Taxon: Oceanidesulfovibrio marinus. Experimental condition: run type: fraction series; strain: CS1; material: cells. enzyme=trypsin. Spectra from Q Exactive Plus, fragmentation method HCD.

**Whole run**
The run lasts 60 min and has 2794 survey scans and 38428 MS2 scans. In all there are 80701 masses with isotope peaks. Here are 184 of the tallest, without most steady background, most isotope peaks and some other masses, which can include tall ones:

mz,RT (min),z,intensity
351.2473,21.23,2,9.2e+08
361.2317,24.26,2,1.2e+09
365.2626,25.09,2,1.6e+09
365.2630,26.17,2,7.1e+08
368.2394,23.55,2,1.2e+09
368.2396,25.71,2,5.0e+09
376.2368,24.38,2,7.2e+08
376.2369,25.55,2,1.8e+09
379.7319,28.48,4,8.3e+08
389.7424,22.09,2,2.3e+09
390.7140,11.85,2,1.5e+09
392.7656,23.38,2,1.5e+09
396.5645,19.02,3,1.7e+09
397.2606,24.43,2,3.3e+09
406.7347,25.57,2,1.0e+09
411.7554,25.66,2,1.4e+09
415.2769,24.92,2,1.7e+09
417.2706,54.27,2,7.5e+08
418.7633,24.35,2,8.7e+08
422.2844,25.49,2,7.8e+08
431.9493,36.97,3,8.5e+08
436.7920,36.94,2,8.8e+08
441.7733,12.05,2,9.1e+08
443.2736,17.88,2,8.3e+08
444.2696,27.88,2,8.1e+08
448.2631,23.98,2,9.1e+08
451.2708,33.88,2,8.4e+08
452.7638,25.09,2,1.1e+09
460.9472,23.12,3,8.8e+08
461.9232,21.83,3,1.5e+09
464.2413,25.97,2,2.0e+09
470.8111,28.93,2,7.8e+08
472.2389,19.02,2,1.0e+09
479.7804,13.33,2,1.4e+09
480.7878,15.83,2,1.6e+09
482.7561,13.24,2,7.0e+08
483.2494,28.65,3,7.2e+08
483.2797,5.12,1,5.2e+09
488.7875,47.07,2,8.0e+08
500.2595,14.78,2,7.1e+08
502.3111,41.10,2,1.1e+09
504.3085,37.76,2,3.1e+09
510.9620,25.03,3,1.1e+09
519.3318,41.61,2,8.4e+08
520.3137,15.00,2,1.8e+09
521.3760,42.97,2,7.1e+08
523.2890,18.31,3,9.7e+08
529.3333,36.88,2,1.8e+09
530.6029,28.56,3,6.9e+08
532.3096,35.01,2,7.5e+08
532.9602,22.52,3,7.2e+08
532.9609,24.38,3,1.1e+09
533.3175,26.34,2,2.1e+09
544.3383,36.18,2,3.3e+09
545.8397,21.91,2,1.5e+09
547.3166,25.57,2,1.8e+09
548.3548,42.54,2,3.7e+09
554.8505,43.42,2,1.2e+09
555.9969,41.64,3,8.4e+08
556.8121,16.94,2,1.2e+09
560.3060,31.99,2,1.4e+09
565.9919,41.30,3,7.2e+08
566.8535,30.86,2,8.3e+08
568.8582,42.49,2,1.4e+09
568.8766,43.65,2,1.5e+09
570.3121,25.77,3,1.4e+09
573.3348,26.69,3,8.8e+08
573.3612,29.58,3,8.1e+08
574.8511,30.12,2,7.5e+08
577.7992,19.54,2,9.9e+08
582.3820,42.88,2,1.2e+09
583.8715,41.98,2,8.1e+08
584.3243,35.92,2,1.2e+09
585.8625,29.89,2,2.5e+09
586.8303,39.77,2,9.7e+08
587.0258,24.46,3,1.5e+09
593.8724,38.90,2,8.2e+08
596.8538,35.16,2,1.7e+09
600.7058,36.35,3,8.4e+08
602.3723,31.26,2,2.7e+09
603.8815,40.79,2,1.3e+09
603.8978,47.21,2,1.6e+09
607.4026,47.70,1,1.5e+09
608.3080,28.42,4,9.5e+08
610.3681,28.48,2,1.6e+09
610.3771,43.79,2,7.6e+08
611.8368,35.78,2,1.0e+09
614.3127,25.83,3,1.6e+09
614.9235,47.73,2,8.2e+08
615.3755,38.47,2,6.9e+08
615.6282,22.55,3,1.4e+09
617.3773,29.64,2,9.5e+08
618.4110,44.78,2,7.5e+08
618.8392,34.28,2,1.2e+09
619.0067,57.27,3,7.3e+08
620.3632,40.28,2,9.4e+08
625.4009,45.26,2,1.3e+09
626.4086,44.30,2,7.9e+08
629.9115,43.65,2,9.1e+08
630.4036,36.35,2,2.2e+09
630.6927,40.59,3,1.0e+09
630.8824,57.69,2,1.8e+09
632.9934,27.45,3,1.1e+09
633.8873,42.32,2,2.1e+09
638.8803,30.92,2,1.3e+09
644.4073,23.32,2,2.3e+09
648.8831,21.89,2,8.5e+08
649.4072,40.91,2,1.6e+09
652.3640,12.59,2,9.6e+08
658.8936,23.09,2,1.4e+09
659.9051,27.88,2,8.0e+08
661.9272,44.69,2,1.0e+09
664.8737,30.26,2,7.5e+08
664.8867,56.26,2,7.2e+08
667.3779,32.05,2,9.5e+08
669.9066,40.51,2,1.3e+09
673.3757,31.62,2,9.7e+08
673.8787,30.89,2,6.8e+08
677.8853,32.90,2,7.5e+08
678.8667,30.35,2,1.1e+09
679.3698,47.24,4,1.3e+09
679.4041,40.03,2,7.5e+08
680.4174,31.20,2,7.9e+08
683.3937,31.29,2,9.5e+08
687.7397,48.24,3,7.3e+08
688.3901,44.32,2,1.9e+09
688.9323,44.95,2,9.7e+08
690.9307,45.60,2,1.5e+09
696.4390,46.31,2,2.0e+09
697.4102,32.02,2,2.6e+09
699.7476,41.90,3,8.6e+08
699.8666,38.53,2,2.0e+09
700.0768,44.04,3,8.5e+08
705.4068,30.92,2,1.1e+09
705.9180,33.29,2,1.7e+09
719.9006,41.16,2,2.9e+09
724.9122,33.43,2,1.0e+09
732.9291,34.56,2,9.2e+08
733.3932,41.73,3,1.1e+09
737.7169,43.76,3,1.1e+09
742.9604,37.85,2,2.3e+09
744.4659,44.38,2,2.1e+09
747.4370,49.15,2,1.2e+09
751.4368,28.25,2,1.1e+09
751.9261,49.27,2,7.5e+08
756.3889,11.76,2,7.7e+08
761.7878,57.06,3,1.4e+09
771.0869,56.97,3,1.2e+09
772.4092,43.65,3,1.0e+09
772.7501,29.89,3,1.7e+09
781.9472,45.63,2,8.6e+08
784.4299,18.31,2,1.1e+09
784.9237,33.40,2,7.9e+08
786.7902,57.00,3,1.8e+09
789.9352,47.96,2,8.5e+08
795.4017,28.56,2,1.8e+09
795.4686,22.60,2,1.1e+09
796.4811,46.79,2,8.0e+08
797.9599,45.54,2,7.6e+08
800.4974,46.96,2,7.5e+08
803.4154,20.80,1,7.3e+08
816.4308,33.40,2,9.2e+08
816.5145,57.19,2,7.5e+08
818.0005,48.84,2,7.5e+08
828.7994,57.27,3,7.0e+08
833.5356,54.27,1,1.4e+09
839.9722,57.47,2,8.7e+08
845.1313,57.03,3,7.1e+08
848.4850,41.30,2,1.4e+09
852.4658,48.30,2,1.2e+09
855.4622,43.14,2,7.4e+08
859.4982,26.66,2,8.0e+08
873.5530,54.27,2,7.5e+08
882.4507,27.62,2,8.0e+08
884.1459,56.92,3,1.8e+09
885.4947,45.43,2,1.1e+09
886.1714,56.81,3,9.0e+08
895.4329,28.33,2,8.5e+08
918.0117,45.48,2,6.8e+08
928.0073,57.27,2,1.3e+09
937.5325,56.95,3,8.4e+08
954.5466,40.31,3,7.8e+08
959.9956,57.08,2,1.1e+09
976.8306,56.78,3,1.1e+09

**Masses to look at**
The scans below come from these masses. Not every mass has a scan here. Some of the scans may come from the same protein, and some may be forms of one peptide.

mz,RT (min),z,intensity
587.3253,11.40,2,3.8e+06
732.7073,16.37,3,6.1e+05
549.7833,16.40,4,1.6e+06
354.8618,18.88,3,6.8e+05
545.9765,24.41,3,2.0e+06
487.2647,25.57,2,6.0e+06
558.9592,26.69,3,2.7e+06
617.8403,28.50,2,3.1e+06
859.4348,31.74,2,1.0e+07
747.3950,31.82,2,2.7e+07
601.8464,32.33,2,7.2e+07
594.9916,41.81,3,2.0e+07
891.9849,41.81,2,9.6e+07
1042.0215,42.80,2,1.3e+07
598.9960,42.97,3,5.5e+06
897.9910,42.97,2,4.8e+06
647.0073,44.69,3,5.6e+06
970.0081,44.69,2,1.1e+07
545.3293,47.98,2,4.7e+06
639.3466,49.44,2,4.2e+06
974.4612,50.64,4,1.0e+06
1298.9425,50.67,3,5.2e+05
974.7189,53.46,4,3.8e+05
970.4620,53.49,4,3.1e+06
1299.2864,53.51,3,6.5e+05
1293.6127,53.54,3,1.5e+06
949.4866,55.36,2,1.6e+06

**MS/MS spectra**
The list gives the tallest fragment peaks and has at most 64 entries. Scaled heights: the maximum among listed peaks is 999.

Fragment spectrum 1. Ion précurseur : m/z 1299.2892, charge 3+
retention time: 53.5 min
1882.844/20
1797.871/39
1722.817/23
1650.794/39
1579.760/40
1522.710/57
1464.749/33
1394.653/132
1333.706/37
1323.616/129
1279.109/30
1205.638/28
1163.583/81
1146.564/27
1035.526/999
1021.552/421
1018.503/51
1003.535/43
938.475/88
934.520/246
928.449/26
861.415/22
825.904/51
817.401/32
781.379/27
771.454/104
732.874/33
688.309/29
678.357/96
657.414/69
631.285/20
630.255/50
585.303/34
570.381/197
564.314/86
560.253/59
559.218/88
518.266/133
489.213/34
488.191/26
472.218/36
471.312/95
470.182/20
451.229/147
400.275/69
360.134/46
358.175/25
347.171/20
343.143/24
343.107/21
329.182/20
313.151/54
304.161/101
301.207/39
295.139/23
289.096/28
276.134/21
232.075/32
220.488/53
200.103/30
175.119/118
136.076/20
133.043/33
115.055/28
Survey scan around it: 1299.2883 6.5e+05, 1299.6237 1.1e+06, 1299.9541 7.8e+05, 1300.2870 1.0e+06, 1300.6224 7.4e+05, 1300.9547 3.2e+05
Proposed peptide: (tmt)-AVAVSNYSPSQM(ox)DAFGAAC(cam)SLQAC(cam)QPPYNLFER with an M+1 precursor
Chance of being right: 90%
Protein: Aldo/keto reductase (DQK91_07495, A0A6P1ZMS0)
Peak identities: immonium C(cam) = 133.04; immonium Y = 136.08; y1 = 175.12; int(QA) = 200.10; int(AC(cam)) = 232.08; int(AFG) = 276.13; int(C(cam)Q) = 289.10; int(PSQ-H2O) = 295.14; b1 = 301.21; y2 = 304.16; int(PSQ) = 313.15; int(SLQ) = 329.18; int(AFGA) = 347.17; int(PPY) = 358.18; int(QAC(cam)) = 360.13; b2 = 400.28; y3 = 451.23; b3 = 471.31; int(PPYN) = 472.22; int(QAC(cam)Q) = 488.19; int(C(cam)SLQ) = 489.21; y8²⁺ = 518.27; y4 = 564.31; b4 = 570.38; int(PPYNL) = 585.30; b5 = 657.41; y5 = 678.36; b6 = 771.45; b7 = 934.52; y7 = 938.48; b8-H2O = 1003.54; y8-NH3 = 1018.50; b8 = 1021.55; y8 = 1035.53; y9-NH3 = 1146.56; y9 = 1163.58; b10 = 1205.64; y10 = 1323.62; b11 = 1333.71; y11 = 1394.65; y12 = 1522.71; y14 = 1722.82; y15 = 1882.84

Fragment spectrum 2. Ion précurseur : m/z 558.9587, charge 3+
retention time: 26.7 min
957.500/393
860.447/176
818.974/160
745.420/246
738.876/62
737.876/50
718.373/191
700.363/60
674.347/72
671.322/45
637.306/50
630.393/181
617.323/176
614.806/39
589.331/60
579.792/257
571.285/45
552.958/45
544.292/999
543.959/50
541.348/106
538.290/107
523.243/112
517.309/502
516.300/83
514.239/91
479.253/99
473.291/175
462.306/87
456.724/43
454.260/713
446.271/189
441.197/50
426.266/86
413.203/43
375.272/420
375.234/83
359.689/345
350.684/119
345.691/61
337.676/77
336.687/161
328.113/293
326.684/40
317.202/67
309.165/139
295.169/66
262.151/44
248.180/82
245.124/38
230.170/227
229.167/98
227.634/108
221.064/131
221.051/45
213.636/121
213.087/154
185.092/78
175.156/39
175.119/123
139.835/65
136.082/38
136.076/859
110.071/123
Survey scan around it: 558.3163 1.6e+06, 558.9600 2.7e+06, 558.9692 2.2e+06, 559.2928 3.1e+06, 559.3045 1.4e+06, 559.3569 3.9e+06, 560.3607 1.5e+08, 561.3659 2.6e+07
Proposed peptide: (tmt)-SHYTPDDIAALSR
Chance of being right: 99%
Protein: DUF2795 domain-containing protein (E8L03_10150, A0ABX6NGK8)
Peak identities: immonium H = 110.07; immonium Y = 136.08; y1 = 175.12; int(PD-CO) = 185.09; int(PD) = 213.09; b2²⁺ = 227.63; tag ion = 230.17; y2-NH3 = 245.12; y2 = 262.15; b3²⁺ = 309.17; b1 = 317.20; int(PDD) = 328.11; b4-H2O²⁺ = 350.68; b4²⁺ = 359.69; y3 = 375.23; a2 = 426.27; int(PDDI) = 441.20; y4 = 446.27; b2 = 454.26; b6-H2O²⁺ = 456.72; y9²⁺ = 479.25; b7-H2O²⁺ = 514.24; y5 = 517.31; b7²⁺ = 523.24; prec-H2O³⁺ = 552.96; a3 = 589.33; b3 = 617.32; y6 = 630.39; y12-NH3²⁺ = 671.32; b4-H2O = 700.36; b4 = 718.37; y7 = 745.42; y8 = 860.45; y9 = 957.50

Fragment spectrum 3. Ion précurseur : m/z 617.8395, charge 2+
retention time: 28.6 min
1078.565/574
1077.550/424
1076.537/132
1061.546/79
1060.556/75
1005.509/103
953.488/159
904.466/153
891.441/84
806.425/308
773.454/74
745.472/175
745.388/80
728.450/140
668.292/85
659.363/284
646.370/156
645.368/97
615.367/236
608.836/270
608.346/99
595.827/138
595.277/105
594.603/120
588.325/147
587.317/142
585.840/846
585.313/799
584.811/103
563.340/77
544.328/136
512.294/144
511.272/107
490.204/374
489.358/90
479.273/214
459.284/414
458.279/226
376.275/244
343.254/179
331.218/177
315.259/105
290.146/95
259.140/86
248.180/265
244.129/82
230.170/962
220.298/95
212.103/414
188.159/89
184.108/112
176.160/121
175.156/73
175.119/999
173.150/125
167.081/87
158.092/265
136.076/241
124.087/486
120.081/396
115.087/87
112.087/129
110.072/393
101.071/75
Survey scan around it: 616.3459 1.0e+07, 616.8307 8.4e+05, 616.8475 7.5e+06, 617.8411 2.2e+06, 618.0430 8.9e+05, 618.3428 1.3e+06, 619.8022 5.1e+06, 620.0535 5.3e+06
Proposed peptide: (tmt)-TGGVALW(diox)GGR
Chance of being right: 85%
Protein: Aldo/keto reductase (DQK91_07495, A0A6P1ZMS0)
Peak identities: immonium R-NH3 = 112.09; y1-NH3 = 158.09; y1 = 175.12; tag ion = 230.17; b1 = 331.22; y4-NH3 = 490.20; b4 = 544.33; prec-H2O²⁺ = 608.84; b5 = 615.37; b6 = 728.45; y9 = 904.47; b9 = 1060.56

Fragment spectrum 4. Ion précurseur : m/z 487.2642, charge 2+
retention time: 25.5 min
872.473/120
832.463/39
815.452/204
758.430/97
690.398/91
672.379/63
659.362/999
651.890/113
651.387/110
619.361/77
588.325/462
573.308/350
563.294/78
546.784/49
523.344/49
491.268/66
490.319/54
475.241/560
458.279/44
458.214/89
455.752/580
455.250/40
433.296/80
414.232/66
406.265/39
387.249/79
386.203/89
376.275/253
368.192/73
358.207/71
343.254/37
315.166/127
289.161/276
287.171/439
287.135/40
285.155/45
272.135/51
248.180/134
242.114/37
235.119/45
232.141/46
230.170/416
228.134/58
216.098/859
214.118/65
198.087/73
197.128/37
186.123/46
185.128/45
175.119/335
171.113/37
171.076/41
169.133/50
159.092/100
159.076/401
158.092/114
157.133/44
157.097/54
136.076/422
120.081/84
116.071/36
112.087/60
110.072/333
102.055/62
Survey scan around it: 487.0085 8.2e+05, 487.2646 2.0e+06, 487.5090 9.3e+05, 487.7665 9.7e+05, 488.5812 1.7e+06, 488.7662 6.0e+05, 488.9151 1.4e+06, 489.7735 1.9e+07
Proposed peptide: TGGVALWGGR
Chance of being right: 99%
Protein: Aldo/keto reductase (DQK91_07495, A0A6P1ZMS0)
Peak identities: immonium R-NH3 = 112.09; int(GV) = 157.10; int(AL-CO) = 157.13; y1-NH3 = 158.09; b2 = 159.08; immonium W = 159.09; int(VA) = 171.11; y1 = 175.12; int(AL) = 185.13; b3-H2O = 198.09; int(GGV) = 214.12; b3 = 216.10; int(GVA) = 228.13; y2 = 232.14; y3-NH3 = 272.14; int(GGVA) = 285.16; a4 = 287.17; y3 = 289.16; b4 = 315.17; a5 = 358.21; b5-H2O = 368.19; b5 = 386.20; y4-NH3 = 458.21; y4 = 475.24; y5 = 588.33; y6 = 659.36; y7 = 758.43; y8 = 815.45; y9 = 872.47

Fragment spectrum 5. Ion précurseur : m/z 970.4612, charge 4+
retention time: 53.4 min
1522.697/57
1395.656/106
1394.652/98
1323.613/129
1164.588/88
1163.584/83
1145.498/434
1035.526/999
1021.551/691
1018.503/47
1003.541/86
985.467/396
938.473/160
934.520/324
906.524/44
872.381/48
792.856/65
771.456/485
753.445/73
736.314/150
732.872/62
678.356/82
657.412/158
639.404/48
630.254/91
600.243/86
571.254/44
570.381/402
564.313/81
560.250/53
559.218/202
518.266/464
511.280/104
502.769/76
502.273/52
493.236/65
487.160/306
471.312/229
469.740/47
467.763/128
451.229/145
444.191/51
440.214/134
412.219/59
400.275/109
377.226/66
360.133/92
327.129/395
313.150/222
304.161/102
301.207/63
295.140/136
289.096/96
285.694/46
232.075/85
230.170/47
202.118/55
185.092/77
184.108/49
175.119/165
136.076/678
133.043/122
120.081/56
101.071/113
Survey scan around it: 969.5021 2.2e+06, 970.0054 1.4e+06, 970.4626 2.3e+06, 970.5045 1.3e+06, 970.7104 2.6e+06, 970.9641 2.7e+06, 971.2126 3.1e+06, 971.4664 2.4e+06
Proposed peptide: (tmt)-AVAVSNYSPSQMDAFGAAC(cam)SLQAC(cam)QPPYNLFER
Chance of being right: 99%
Protein: Aldo/keto reductase (DQK91_07495, A0A6P1ZMS0)
Peak identities: immonium Q = 101.07; immonium F = 120.08; immonium C(cam) = 133.04; immonium Y = 136.08; y1 = 175.12; int(SP) = 185.09; tag ion = 230.17; int(AC(cam)) = 232.08; int(C(cam)Q) = 289.10; int(PSQ-H2O) = 295.14; b1 = 301.21; y2 = 304.16; int(PSQ) = 313.15; int(QAC(cam)) = 360.13; b2 = 400.28; int(PSQM) = 444.19; y3 = 451.23; y7²⁺ = 469.74; b3 = 471.31; y8²⁺ = 518.27; int(PSQMD) = 559.22; y4 = 564.31; b4 = 570.38; int(PSQMDA) = 630.25; b5-H2O = 639.40; b5 = 657.41; y5 = 678.36; b6-H2O = 753.45; b6 = 771.46; a7 = 906.52; b7 = 934.52; y7 = 938.47; b8-H2O = 1003.54; y8-NH3 = 1018.50; b8 = 1021.55; y8 = 1035.53; y9 = 1163.58; y9 13C = 1164.59; y10 = 1323.61; y11 = 1394.65; y11 13C = 1395.66; y12 = 1522.70

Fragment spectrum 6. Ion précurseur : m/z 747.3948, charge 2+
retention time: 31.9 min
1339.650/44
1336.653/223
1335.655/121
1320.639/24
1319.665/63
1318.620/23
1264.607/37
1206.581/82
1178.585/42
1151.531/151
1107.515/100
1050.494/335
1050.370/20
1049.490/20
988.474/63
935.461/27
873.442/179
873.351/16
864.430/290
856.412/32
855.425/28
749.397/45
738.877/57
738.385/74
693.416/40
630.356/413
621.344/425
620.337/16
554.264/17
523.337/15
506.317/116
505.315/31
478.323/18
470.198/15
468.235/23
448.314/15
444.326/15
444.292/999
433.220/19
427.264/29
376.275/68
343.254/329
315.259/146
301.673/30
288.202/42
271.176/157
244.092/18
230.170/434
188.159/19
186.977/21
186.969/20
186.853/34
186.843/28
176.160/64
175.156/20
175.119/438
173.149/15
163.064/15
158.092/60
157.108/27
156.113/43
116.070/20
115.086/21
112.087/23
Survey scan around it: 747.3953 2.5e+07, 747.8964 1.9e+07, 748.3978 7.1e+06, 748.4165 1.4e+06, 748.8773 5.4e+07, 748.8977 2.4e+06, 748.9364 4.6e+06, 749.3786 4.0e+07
Proposed peptide: unassigned

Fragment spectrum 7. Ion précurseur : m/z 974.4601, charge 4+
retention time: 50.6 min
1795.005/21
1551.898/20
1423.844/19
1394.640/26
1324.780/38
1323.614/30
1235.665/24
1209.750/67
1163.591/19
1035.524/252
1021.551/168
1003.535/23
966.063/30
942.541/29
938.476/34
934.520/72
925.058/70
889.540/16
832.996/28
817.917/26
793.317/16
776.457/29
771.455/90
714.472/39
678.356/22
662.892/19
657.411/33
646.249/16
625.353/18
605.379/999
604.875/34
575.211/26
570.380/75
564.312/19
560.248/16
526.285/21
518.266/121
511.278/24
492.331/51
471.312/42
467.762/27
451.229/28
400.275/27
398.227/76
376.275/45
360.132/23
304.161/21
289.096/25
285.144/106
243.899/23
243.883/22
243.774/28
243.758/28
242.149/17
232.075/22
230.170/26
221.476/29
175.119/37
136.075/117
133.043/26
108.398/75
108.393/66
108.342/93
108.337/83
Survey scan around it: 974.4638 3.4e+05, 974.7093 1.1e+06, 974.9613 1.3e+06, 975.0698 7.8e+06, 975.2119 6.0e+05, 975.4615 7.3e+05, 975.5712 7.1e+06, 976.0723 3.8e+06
Relative to scan 5, the neutral mass is about 16.00 Da heavier. Recurring here: that scan's y4, y5, y7, y8, y8²⁺, y9, y10 and y11.
Proposed peptide: (tmt)-AVAVSNYSPSQM(ox)DAFGAAC(cam)SLQAC(cam)QPPYNLFER
Chance of being right: 99%
Protein: Aldo/keto reductase (DQK91_07495, A0A6P1ZMS0)
Peak identities: immonium C(cam) = 133.04; immonium Y = 136.08; y1 = 175.12; tag ion = 230.17; y2 = 304.16; int(QAC(cam)) = 360.13; b2 = 400.28; y3 = 451.23; b3 = 471.31; y8²⁺ = 518.27; y4 = 564.31; b4 = 570.38; int(PSQM(ox)D) = 575.21; int(PSQM(ox)DA) = 646.25; b5 = 657.41; y5 = 678.36; b6 = 771.46; b7 = 934.52; y7 = 938.48; b8-H2O = 1003.54; b8 = 1021.55; y8 = 1035.52; y9 = 1163.59; y10 = 1323.61; y11 = 1394.64

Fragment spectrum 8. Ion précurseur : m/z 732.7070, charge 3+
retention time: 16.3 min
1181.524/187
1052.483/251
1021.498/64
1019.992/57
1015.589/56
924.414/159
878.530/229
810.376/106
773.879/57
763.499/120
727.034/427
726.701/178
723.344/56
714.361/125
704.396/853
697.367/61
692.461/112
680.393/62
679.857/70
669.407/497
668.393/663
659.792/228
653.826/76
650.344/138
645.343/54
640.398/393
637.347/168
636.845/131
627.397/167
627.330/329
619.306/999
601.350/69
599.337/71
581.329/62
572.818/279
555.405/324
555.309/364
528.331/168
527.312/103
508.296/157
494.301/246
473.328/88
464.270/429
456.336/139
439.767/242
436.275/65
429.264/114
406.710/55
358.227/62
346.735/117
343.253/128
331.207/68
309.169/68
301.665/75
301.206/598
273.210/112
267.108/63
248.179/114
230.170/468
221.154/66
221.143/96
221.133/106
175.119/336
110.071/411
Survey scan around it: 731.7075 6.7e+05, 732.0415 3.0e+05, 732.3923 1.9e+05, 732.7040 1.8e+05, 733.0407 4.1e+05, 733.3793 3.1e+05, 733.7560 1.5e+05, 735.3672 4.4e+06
Proposed peptide: (tmt)-LIVHADHEQNC(cam)STSTVR
Chance of being right: 99%
Protein: Citrate synthase (E8L03_18340, A0ABX6NME2)
Peak identities: immonium H = 110.07; y1 = 175.12; tag ion = 230.17; b1 = 343.25; b4²⁺ = 346.74; b6²⁺ = 439.77; b2 = 456.34; b7²⁺ = 508.30; b3 = 555.41; b8²⁺ = 572.82; b9²⁺ = 636.85; b9²⁺ 13C = 637.35; y6 = 650.34; y11²⁺ = 659.79; b4 = 692.46; prec-H2O³⁺ = 726.70; prec-NH3³⁺ = 727.03; b5 = 763.50; b11²⁺ = 773.88; y7 = 810.38; b6 = 878.53; y8 = 924.41; b7 = 1015.59; y9 = 1052.48; y10 = 1181.52

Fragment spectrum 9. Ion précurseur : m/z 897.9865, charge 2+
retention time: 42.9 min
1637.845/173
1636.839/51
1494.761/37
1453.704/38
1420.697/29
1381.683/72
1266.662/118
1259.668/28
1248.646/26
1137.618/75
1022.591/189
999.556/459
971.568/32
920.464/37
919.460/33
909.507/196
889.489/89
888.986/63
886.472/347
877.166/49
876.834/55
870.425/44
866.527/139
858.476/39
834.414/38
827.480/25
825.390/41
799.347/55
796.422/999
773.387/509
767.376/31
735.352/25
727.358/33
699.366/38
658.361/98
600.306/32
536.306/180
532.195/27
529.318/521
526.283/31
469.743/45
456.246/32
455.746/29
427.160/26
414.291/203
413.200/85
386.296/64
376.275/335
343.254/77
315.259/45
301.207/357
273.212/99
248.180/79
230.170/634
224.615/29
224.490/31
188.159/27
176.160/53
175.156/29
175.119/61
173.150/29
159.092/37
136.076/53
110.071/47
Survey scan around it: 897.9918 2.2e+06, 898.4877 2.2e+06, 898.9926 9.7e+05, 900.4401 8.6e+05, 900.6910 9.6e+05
Proposed peptide: (tmt)-AIDEDILPYC(cam)K(tmt)
Chance of being right: 99%
Protein: Aldo/keto reductase (DQK91_07495, A0A6P1ZMS0)
Peak identities: immonium Y = 136.08; tag ion = 230.17; a1 = 273.21; b1 = 301.21; y1 = 376.28; a2 = 386.30; b2 = 414.29; b3 = 529.32; y2 = 536.31; b4 = 658.36; y3 = 699.37; b5 = 773.39; y4 = 796.42; a6 = 858.48; b6 = 886.47; prec-H2O²⁺ = 888.99; prec-H2O²⁺ 13C = 889.49; y5 = 909.51; b7 = 999.56; y6 = 1022.59; y7 = 1137.62; y8-H2O = 1248.65; b9 = 1259.67; y8 = 1266.66; y9 = 1381.68; y10 = 1494.76

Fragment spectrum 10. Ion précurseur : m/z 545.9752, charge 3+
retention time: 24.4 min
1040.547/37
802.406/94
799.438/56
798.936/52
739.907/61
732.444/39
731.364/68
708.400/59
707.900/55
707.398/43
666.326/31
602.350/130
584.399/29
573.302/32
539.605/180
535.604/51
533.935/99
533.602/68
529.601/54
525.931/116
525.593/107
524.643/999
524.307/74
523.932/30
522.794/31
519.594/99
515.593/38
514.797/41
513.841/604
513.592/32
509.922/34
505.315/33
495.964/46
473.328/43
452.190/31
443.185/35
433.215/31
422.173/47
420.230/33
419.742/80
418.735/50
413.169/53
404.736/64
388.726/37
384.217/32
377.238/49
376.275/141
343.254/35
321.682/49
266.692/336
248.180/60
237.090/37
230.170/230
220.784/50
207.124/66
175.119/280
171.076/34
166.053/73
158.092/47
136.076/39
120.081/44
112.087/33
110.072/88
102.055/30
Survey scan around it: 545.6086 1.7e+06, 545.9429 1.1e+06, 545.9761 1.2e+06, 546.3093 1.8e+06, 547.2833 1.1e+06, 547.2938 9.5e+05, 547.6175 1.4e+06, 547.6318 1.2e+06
Proposed peptide: (tmt)-ILQM(ox)EEDK(tmt)R
Chance of being right: 30%
Protein: Peptide chain release factor 1 (prfA, A0ABX6NIM8), if the peptide is right
Peak identities: immonium E = 102.06; immonium R-NH3 = 112.09; y1-NH3 = 158.09; y1 = 175.12; tag ion = 230.17; y2²⁺ = 266.69; b1 = 343.25; y4²⁺ = 388.73; prec-CH4SO³⁺ = 524.64; b3 = 584.40; b7-CH4SO = 1040.55

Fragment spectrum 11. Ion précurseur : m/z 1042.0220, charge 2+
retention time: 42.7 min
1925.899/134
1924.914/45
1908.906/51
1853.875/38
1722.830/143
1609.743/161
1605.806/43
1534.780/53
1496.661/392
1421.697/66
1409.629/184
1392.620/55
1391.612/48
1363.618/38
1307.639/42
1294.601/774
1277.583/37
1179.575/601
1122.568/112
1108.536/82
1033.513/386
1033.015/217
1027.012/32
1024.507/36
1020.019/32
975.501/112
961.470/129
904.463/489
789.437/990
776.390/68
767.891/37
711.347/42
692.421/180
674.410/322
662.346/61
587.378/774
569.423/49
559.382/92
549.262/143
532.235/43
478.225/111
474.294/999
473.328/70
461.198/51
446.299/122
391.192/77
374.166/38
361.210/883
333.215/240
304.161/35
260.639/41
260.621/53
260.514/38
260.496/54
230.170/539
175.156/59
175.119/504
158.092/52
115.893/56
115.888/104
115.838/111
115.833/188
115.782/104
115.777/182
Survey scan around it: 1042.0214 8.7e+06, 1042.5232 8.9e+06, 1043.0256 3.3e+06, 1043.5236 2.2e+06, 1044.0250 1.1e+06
Proposed peptide: unassigned

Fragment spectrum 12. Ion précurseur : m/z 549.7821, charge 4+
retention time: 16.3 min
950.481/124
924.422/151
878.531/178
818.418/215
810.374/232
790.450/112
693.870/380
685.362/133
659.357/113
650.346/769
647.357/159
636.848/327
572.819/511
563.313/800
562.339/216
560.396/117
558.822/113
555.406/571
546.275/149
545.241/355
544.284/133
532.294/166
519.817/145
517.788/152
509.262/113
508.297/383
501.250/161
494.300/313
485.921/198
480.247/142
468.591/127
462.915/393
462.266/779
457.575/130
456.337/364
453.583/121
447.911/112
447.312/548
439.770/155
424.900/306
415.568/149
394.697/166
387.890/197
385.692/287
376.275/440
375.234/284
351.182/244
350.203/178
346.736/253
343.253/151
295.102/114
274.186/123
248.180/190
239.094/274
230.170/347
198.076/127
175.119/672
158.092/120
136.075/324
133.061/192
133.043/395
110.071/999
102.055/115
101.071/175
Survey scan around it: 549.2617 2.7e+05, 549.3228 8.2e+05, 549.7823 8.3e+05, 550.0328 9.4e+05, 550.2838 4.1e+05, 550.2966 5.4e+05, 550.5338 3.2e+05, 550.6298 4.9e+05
The same neutral mass as scan 8, in a different charge state and at about the same time. Shared peaks include that scan's b6²⁺, b7²⁺, b8²⁺, b9²⁺, y1, y6, y7 and y8.
Proposed peptide: (tmt)-LIVHADHEQNC(cam)STSTVR
Chance of being right: 99%
Protein: Citrate synthase (E8L03_18340, A0ABX6NME2)
Peak identities: immonium Q = 101.07; immonium E = 102.06; immonium H = 110.07; immonium C(cam) = 133.04; y1-NH3 = 158.09; y1 = 175.12; tag ion = 230.17; y2 = 274.19; b1 = 343.25; b4²⁺ = 346.74; y3 = 375.23; b9³⁺ = 424.90; b6²⁺ = 439.77; b2 = 456.34; y4 = 462.27; b10³⁺ = 462.92; b7²⁺ = 508.30; b3 = 555.41; y5 = 563.31; b8²⁺ = 572.82; b9²⁺ = 636.85; y6 = 650.35; b10-NH3²⁺ = 685.36; b10²⁺ = 693.87; y7 = 810.37; b6 = 878.53; y8 = 924.42

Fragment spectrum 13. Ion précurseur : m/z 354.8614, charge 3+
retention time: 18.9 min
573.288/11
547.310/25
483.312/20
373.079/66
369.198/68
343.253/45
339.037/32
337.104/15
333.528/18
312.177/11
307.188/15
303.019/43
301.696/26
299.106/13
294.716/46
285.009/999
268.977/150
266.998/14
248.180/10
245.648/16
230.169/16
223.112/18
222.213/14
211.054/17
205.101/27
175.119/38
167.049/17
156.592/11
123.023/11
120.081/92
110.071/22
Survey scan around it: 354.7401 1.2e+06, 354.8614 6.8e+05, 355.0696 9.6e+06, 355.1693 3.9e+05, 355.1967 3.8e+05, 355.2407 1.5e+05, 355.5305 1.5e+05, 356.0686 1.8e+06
Proposed peptide: (tmt)-LM(ox)GFGHR
Chance of being right: 99%
Protein: Citrate synthase (E8L03_18340, A0ABX6NME2)
Peak identities: immonium H = 110.07; immonium F = 120.08; y2²⁺ = 156.59; y1 = 175.12; tag ion = 230.17; y2 = 312.18; prec-CH4SO³⁺ = 333.53; b1 = 343.25; y3 = 369.20; b3-CH4SO = 483.31; b3 = 547.31; y5 = 573.29

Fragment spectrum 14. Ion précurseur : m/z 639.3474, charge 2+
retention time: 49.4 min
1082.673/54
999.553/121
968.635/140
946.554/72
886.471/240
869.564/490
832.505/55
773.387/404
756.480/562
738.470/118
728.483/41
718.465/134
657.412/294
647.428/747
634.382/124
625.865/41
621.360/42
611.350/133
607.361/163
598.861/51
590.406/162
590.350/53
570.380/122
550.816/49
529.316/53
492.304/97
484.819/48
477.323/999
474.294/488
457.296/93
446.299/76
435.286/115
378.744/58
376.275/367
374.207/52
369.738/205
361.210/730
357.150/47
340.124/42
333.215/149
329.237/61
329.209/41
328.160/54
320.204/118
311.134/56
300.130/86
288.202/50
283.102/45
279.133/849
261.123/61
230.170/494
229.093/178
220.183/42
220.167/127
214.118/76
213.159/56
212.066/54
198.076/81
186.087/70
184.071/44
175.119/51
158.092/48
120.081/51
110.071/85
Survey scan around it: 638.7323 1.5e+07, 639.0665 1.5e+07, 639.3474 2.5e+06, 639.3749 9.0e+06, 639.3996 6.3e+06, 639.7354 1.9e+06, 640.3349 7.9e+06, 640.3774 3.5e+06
Against scan 9, this peptide measures about 517.28 Da lighter. Shared peaks include scan 9's b3, b5, b6 and b7.
Proposed peptide: (tmt)-AIDEDILPY
Chance of being right: 95%
Protein: Aldo/keto reductase (DQK91_07495, A0A6P1ZMS0)
Peak identities: tag ion = 230.17; y2-H2O = 261.12; y2 = 279.13; y3-H2O = 374.21; b3 = 529.32; b5 = 773.39; b6 = 886.47; b7 = 999.55

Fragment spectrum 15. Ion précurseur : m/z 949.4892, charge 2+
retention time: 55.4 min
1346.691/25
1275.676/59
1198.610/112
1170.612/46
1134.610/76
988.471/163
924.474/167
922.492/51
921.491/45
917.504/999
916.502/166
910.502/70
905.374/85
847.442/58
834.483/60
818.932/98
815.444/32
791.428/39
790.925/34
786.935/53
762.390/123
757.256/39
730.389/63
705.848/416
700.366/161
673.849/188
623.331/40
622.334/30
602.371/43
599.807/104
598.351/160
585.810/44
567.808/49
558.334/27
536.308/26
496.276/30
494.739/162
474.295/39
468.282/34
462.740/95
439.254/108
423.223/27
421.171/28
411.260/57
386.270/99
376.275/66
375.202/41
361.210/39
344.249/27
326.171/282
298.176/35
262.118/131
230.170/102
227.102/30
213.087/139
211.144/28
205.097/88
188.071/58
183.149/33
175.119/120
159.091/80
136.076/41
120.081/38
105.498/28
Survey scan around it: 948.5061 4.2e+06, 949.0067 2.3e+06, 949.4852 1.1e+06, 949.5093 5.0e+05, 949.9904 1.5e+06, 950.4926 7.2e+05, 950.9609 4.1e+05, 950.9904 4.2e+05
Proposed peptide: (tmt)-RPDQM(ox)DPIPDILGW
Chance of being right: 99%
Protein: Aldo/keto reductase (DQK91_07495, A0A6P1ZMS0)
Peak identities: immonium W = 159.09; y1 = 205.10; tag ion = 230.17; y2 = 262.12; int(DPI) = 326.17; y3 = 375.20; b1 = 386.27; int(DPIP) = 423.22; int(IPDI) = 439.25; int(PDILG) = 496.28; int(PIPDI) = 536.31; b3 = 598.35; b8²⁺ = 599.81; y6 = 700.37; b10²⁺ = 705.85; b11²⁺ = 762.39; b12²⁺ = 818.93; b13²⁺ = 847.44; y8 = 910.50; b6-CH4SO = 924.47; b6 = 988.47; b8-CH4SO = 1134.61; a8 = 1170.61; b8 = 1198.61; b10-CH4SO = 1346.69

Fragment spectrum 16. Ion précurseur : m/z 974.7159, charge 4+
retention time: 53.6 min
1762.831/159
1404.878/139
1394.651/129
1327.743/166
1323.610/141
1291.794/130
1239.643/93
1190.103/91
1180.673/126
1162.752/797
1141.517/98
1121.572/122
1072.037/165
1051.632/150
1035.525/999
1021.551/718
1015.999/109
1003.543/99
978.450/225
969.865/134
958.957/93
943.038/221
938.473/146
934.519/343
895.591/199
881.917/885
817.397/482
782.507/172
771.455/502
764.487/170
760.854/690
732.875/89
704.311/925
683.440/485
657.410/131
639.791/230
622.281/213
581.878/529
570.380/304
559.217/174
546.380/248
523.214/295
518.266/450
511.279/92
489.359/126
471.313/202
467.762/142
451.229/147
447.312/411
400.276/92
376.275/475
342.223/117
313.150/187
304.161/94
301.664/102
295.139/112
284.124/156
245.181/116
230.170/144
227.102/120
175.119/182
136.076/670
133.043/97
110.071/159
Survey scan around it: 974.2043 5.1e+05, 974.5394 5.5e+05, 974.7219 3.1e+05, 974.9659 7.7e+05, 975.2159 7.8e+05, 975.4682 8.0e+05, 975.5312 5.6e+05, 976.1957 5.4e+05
Proposed peptide: (tmt)-AVAVSNYSPSQM(ox)DAFGAAC(cam)SLQAC(cam)QPPYNLFER with an M+1 precursor
Chance of being right: 85%
Protein: Aldo/keto reductase (DQK91_07495, A0A6P1ZMS0)
Peak identities: immonium C(cam) = 133.04; immonium Y = 136.08; y1 = 175.12; tag ion = 230.17; int(PSQ-H2O) = 295.14; y2 = 304.16; int(PSQ) = 313.15; b2 = 400.28; y3 = 451.23; b3 = 471.31; y8²⁺ = 518.27; b4 = 570.38; b5 = 657.41; b6 = 771.46; b7 = 934.52; y7 = 938.47; b8-H2O = 1003.54; b8 = 1021.55; y8 = 1035.53; y20-H2O²⁺ = 1141.52; y10 = 1323.61; y11 = 1394.65

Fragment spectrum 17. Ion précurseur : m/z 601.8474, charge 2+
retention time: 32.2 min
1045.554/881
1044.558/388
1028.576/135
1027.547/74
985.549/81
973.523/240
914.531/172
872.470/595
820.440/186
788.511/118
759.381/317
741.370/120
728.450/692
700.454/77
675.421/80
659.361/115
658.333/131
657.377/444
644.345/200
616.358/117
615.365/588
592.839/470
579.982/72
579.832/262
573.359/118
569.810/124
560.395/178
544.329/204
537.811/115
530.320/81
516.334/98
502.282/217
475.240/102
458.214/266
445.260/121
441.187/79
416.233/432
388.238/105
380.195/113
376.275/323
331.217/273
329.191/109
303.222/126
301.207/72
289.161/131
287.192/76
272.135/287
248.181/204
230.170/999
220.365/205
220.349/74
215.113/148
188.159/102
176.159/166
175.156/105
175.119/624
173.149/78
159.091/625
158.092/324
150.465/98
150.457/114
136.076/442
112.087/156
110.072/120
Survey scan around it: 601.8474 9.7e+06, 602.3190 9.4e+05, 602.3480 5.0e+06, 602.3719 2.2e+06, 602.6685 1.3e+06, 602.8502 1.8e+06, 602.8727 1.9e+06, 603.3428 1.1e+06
Against scan 4, this peptide measures about 229.17 Da heavier. Shared peaks include scan 4's y1, y3, y4, y6 and y9. Moved by the same mass: scan 4's b2 to 388.24, b3 to 445.26, b4 to 544.33, b5 to 615.37.
Proposed peptide: (tmt)-TGGVALWGGR
Chance of being right: 99%
Protein: Aldo/keto reductase (DQK91_07495, A0A6P1ZMS0)
Peak identities: immonium R-NH3 = 112.09; y1-NH3 = 158.09; immonium W = 159.09; y1 = 175.12; y2-NH3 = 215.11; tag ion = 230.17; y3-NH3 = 272.14; y3 = 289.16; a1 = 303.22; b1 = 331.22; b2 = 388.24; b3 = 445.26; y4-NH3 = 458.21; y4 = 475.24; a4 = 516.33; b4 = 544.33; prec-H2O²⁺ = 592.84; b5 = 615.37; y6 = 659.36; a6 = 700.45; b6 = 728.45; y9 = 872.47; b7 = 914.53; b9 = 1028.58

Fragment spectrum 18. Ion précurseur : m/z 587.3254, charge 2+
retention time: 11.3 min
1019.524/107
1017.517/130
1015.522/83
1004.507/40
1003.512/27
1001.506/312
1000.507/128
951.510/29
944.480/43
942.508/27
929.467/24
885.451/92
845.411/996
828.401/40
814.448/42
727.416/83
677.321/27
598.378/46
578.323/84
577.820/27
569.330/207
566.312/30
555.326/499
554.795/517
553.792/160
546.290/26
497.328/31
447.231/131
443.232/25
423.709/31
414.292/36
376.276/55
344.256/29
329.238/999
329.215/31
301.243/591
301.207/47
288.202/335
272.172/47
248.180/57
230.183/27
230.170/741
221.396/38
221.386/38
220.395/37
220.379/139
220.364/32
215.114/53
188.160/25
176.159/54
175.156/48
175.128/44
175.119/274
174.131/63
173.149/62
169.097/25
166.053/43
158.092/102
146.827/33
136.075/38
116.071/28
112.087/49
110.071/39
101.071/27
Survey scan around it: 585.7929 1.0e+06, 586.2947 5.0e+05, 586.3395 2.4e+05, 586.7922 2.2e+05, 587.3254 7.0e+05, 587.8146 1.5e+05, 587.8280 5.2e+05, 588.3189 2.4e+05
Proposed peptide: (tmt)-VPATESQGR
Chance of being right: 99%
Protein: Peptide chain release factor 1 (prfA, A0ABX6NIM8)
Peak identities: immonium Q = 101.07; immonium R-NH3 = 112.09; y1-NH3 = 158.09; int(PA) = 169.10; y1 = 175.12; y2-NH3 = 215.11; tag ion = 230.17; a1 = 301.24; b1 = 329.24; y4 = 447.23; b3 = 497.33; prec-H2O²⁺ = 578.32; b4 = 598.38; y6 = 677.32; b5 = 727.42; b6 = 814.45; y8 = 845.41; b7 = 942.51

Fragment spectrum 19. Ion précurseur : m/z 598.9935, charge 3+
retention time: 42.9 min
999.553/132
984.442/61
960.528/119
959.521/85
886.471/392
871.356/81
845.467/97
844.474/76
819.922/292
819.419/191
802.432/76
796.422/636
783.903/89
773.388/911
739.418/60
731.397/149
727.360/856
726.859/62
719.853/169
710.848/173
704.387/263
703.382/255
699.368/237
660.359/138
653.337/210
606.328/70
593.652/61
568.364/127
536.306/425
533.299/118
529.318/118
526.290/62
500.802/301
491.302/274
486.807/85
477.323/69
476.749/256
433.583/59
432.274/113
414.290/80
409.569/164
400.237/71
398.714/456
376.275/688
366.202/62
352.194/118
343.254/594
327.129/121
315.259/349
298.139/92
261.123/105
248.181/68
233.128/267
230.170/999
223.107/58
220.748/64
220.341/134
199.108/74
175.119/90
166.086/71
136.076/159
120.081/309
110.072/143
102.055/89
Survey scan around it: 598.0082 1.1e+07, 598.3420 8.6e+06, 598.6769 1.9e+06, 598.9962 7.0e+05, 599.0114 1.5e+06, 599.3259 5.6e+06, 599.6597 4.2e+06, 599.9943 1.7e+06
The same neutral mass as scan 9, in a different charge state and at about the same time. The peaks in common include scan 9's b3, b5, b6, b7, y1, y2, y3 and y4.
Proposed peptide: (tmt)-AIDEDILPYC(cam)K(tmt)
Chance of being right: 95%
Protein: Aldo/keto reductase (DQK91_07495, A0A6P1ZMS0)
Peak identities: immonium E = 102.06; immonium Y = 136.08; tag ion = 230.17; y1 = 376.28; y4²⁺ = 398.71; b2 = 414.29; b3 = 529.32; y2 = 536.31; y3 = 699.37; b5 = 773.39; y4 = 796.42; b6 = 886.47; b7 = 999.55

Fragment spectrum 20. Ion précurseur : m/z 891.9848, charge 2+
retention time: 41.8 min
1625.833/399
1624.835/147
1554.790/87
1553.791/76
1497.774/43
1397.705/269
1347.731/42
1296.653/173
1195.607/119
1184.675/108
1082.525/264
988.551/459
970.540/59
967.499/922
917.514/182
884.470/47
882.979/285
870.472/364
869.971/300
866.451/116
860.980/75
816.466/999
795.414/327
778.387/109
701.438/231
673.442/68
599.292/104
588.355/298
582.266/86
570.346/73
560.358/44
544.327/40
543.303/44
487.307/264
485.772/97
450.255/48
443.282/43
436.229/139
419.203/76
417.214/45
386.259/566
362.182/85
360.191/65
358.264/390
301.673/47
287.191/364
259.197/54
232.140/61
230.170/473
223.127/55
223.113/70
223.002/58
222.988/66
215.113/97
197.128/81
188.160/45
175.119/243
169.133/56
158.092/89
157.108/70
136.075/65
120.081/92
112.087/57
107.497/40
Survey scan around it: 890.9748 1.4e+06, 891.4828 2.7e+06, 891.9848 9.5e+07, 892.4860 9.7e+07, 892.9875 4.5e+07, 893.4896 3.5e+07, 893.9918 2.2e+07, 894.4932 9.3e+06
Proposed peptide: (tmt)-GVTTLDTAPVYGFGR
Chance of being right: 99%
Protein: Aldo/keto reductase (DQK91_07495, A0A6P1ZMS0)
Peak identities: immonium R-NH3 = 112.09; immonium F = 120.08; immonium Y = 136.08; y1-H2O = 157.11; y1-NH3 = 158.09; int(PV-CO) = 169.13; y1 = 175.12; int(PV) = 197.13; y2-NH3 = 215.11; tag ion = 230.17; y2 = 232.14; a1 = 259.20; b1 = 287.19; a2 = 358.26; int(PVY) = 360.19; y3-NH3 = 362.18; b2 = 386.26; int(PVYG) = 417.21; y4-NH3 = 419.20; y4 = 436.23; b3 = 487.31; a4 = 560.36; b4-H2O = 570.35; y5-NH3 = 582.27; b4 = 588.36; y5 = 599.29; a5 = 673.44; b5 = 701.44; y7-NH3 = 778.39; y7 = 795.41; b6 = 816.47; y8 = 866.45; prec-H2O²⁺ = 882.98; b7 = 917.51; y9 = 967.50; b8-H2O = 970.54; b8 = 988.55; y10 = 1082.53; b10 = 1184.68; y11 = 1195.61; y12 = 1296.65; b11 = 1347.73; y13 = 1397.71

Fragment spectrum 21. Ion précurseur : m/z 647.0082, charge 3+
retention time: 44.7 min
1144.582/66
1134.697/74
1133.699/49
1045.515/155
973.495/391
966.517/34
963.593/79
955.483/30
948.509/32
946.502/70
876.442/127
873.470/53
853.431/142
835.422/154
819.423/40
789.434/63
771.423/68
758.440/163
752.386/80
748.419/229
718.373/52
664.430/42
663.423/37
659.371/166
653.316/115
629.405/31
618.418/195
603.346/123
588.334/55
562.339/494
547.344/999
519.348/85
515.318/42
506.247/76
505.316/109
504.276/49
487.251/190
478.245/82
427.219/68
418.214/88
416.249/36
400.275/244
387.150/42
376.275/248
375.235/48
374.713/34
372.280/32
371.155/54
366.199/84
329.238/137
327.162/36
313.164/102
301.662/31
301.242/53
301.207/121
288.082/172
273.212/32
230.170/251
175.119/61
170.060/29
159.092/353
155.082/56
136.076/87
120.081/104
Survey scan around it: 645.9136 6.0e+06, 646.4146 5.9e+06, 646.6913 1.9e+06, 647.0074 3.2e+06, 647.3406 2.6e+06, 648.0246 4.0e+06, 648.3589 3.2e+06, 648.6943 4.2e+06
Proposed peptide: (tmt)-M(ox)EFVTLPGTDVELSR
Chance of being right: 99%
Protein: Aldo/keto reductase (DQK91_07495, A0A6P1ZMS0)
Peak identities: immonium F = 120.08; y1 = 175.12; tag ion = 230.17; int(PGTD) = 371.16; y3 = 375.24; y9²⁺ = 487.25; y4 = 504.28; b2 = 506.25; y5 = 603.35; b3 = 653.32; y6 = 718.37; b4 = 752.39; b5-CH4SO = 789.43; y7 = 819.42; b5-H2O = 835.42; b5 = 853.43; y8 = 876.44; b6-H2O = 948.51; y9-H2O = 955.48; b6 = 966.52; y9 = 973.50

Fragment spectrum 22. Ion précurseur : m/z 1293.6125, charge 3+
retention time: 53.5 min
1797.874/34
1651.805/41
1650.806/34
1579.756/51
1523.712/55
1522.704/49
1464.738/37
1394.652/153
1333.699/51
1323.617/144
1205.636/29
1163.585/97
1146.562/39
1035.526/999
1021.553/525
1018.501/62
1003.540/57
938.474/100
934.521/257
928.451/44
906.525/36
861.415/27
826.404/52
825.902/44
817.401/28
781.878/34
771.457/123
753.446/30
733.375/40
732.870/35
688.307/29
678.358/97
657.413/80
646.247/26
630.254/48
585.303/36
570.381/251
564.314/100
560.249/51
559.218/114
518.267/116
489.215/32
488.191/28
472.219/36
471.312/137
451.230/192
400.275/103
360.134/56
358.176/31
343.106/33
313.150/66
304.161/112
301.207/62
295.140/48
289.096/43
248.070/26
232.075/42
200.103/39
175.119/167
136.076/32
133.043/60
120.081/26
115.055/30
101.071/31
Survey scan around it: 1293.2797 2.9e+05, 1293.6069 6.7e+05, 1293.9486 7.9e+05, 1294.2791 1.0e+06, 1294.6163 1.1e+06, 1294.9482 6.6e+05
The same neutral mass as scan 5, in a different charge state and at about the same time. The peaks in common include that scan's y5, y7, y8, y8²⁺, y9, y10, y11 and y12.
Proposed peptide: (tmt)-AVAVSNYSPSQMDAFGAAC(cam)SLQAC(cam)QPPYNLFER
Chance of being right: 99%
Protein: Aldo/keto reductase (DQK91_07495, A0A6P1ZMS0)
Peak identities: immonium Q = 101.07; immonium F = 120.08; immonium C(cam) = 133.04; immonium Y = 136.08; y1 = 175.12; int(QA) = 200.10; int(AC(cam)) = 232.08; int(C(cam)S) = 248.07; int(C(cam)Q) = 289.10; int(PSQ-H2O) = 295.14; b1 = 301.21; y2 = 304.16; int(PSQ) = 313.15; int(PPY) = 358.18; int(QAC(cam)) = 360.13; b2 = 400.28; y3 = 451.23; b3 = 471.31; int(PPYN) = 472.22; int(QAC(cam)Q) = 488.19; int(C(cam)SLQ) = 489.22; y8²⁺ = 518.27; int(PSQMD) = 559.22; y4 = 564.31; b4 = 570.38; int(PPYNL) = 585.30; int(PSQMDA) = 630.25; b5 = 657.41; y5 = 678.36; b6-H2O = 753.45; b6 = 771.46; a7 = 906.53; b7 = 934.52; y7 = 938.47; b8-H2O = 1003.54; y8-NH3 = 1018.50; b8 = 1021.55; y8 = 1035.53; y9-NH3 = 1146.56; y9 = 1163.59; b10 = 1205.64; y10 = 1323.62; b11 = 1333.70; y11 = 1394.65; b12 = 1464.74; y12 = 1522.70; y12 13C = 1523.71; b13 = 1579.76; b14 = 1650.81; b14 13C = 1651.81; b15 = 1797.87

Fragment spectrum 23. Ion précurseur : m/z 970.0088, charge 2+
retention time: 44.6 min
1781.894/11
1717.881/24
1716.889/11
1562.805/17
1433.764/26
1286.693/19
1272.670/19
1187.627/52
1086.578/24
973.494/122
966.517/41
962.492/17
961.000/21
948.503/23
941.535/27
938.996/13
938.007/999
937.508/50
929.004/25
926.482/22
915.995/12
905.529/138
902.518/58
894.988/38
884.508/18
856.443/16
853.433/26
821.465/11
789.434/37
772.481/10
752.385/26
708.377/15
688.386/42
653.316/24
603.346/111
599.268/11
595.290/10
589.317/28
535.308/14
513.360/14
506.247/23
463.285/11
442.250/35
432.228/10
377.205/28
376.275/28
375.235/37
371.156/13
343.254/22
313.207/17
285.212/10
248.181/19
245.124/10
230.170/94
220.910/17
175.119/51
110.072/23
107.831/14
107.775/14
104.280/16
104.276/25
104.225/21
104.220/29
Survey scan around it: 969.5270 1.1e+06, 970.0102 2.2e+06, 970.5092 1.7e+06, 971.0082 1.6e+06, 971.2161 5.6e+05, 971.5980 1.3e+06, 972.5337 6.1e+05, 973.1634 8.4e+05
The same neutral mass as scan 21, in a different charge state and at about the same time. The peaks in common include scan 21's b3, b4, b5, b6, y1, y3, y5 and y9.
Proposed peptide: (tmt)-M(ox)EFVTLPGTDVELSR
Chance of being right: 99%
Protein: Aldo/keto reductase (DQK91_07495, A0A6P1ZMS0)
Peak identities: y1 = 175.12; tag ion = 230.17; y2-NH3 = 245.12; int(PGTD) = 371.16; y3 = 375.24; b1 = 377.21; b2-CH4SO = 442.25; b2 = 506.25; b3-CH4SO = 589.32; int(PGTDVE) = 599.27; y5 = 603.35; b3 = 653.32; b4-CH4SO = 688.39; y13-H2O²⁺ = 708.38; b4 = 752.39; b5-CH4SO = 789.43; b5 = 853.43; b6-CH4SO = 902.52; prec-CH4SO²⁺ = 938.01; b6-H2O = 948.50; prec-H2O²⁺ = 961.00; b6 = 966.52; y9 = 973.49; y10 = 1086.58; y11 = 1187.63; b10-CH4SO = 1272.67; y12 = 1286.69; y13 = 1433.76; y14 = 1562.81

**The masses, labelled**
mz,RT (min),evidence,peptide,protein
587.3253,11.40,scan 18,(tmt)-VPATESQGR,prfA
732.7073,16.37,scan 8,(tmt)-LIVHADHEQNC(cam)STSTVR,Citrate synthase (A0ABX6NME2)
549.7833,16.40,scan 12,(tmt)-LIVHADHEQNC(cam)STSTVR,Citrate synthase (A0ABX6NME2)
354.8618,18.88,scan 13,(tmt)-LM(ox)GFGHR,Citrate synthase (A0ABX6NME2)
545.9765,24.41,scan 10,(tmt)-ILQM(ox)EEDK(tmt)R (only a guess),"prfA, if the peptide is right"
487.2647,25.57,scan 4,TGGVALWGGR,Aldo/keto reductase (A0A6P1ZMS0)
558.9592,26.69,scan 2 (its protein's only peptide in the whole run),(tmt)-SHYTPDDIAALSR,DUF2795 domain-containing protein (A0ABX6NGK8) (rests on one peptide)
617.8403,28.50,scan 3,(tmt)-TGGVALW(diox)GGR,Aldo/keto reductase (A0A6P1ZMS0)
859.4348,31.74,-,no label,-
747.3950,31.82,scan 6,no label,-
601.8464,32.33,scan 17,(tmt)-TGGVALWGGR,Aldo/keto reductase (A0A6P1ZMS0)
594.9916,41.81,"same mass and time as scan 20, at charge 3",(tmt)-GVTTLDTAPVYGFGR,Aldo/keto reductase (A0A6P1ZMS0)
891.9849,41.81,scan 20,(tmt)-GVTTLDTAPVYGFGR,Aldo/keto reductase (A0A6P1ZMS0)
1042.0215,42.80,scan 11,no label,-
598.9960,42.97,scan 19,(tmt)-AIDEDILPYC(cam)K(tmt),Aldo/keto reductase (A0A6P1ZMS0)
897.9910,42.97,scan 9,(tmt)-AIDEDILPYC(cam)K(tmt),Aldo/keto reductase (A0A6P1ZMS0)
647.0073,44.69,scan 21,(tmt)-M(ox)EFVTLPGTDVELSR,Aldo/keto reductase (A0A6P1ZMS0)
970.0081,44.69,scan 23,(tmt)-M(ox)EFVTLPGTDVELSR,Aldo/keto reductase (A0A6P1ZMS0)
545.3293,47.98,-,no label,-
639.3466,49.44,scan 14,(tmt)-AIDEDILPY,Aldo/keto reductase (A0A6P1ZMS0)
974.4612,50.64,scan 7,(tmt)-AVAVSNYSPSQM(ox)DAFGAAC(cam)SLQAC(cam)QPPYNLFER,Aldo/keto reductase (A0A6P1ZMS0)
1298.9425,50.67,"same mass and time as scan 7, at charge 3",(tmt)-AVAVSNYSPSQM(ox)DAFGAAC(cam)SLQAC(cam)QPPYNLFER,Aldo/keto reductase (A0A6P1ZMS0)
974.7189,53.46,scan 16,(tmt)-AVAVSNYSPSQM(ox)DAFGAAC(cam)SLQAC(cam)QPPYNLFER with an M+1 precursor,Aldo/keto reductase (A0A6P1ZMS0)
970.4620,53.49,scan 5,(tmt)-AVAVSNYSPSQMDAFGAAC(cam)SLQAC(cam)QPPYNLFER,Aldo/keto reductase (A0A6P1ZMS0)
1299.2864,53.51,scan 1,(tmt)-AVAVSNYSPSQM(ox)DAFGAAC(cam)SLQAC(cam)QPPYNLFER with an M+1 precursor,Aldo/keto reductase (A0A6P1ZMS0)
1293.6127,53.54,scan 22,(tmt)-AVAVSNYSPSQMDAFGAAC(cam)SLQAC(cam)QPPYNLFER,Aldo/keto reductase (A0A6P1ZMS0)
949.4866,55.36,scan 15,(tmt)-RPDQM(ox)DPIPDILGW,Aldo/keto reductase (A0A6P1ZMS0)

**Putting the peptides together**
- Scans 1, 3, 4, 5, 7, 9, 14, 15, 16, 17, 19, 20, 21, 22 and 23: 7 peptides of Aldo/keto reductase (DQK91_07495, A0A6P1ZMS0). These scans cover residues 1-15, 47-61, 152-195 and 273-296 of its 329 residues.
- Scans 8, 12 and 13: 2 peptides of Citrate synthase (E8L03_18340, A0ABX6NME2). These scans cover residues 231-247 and 307-313 of its 434 residues.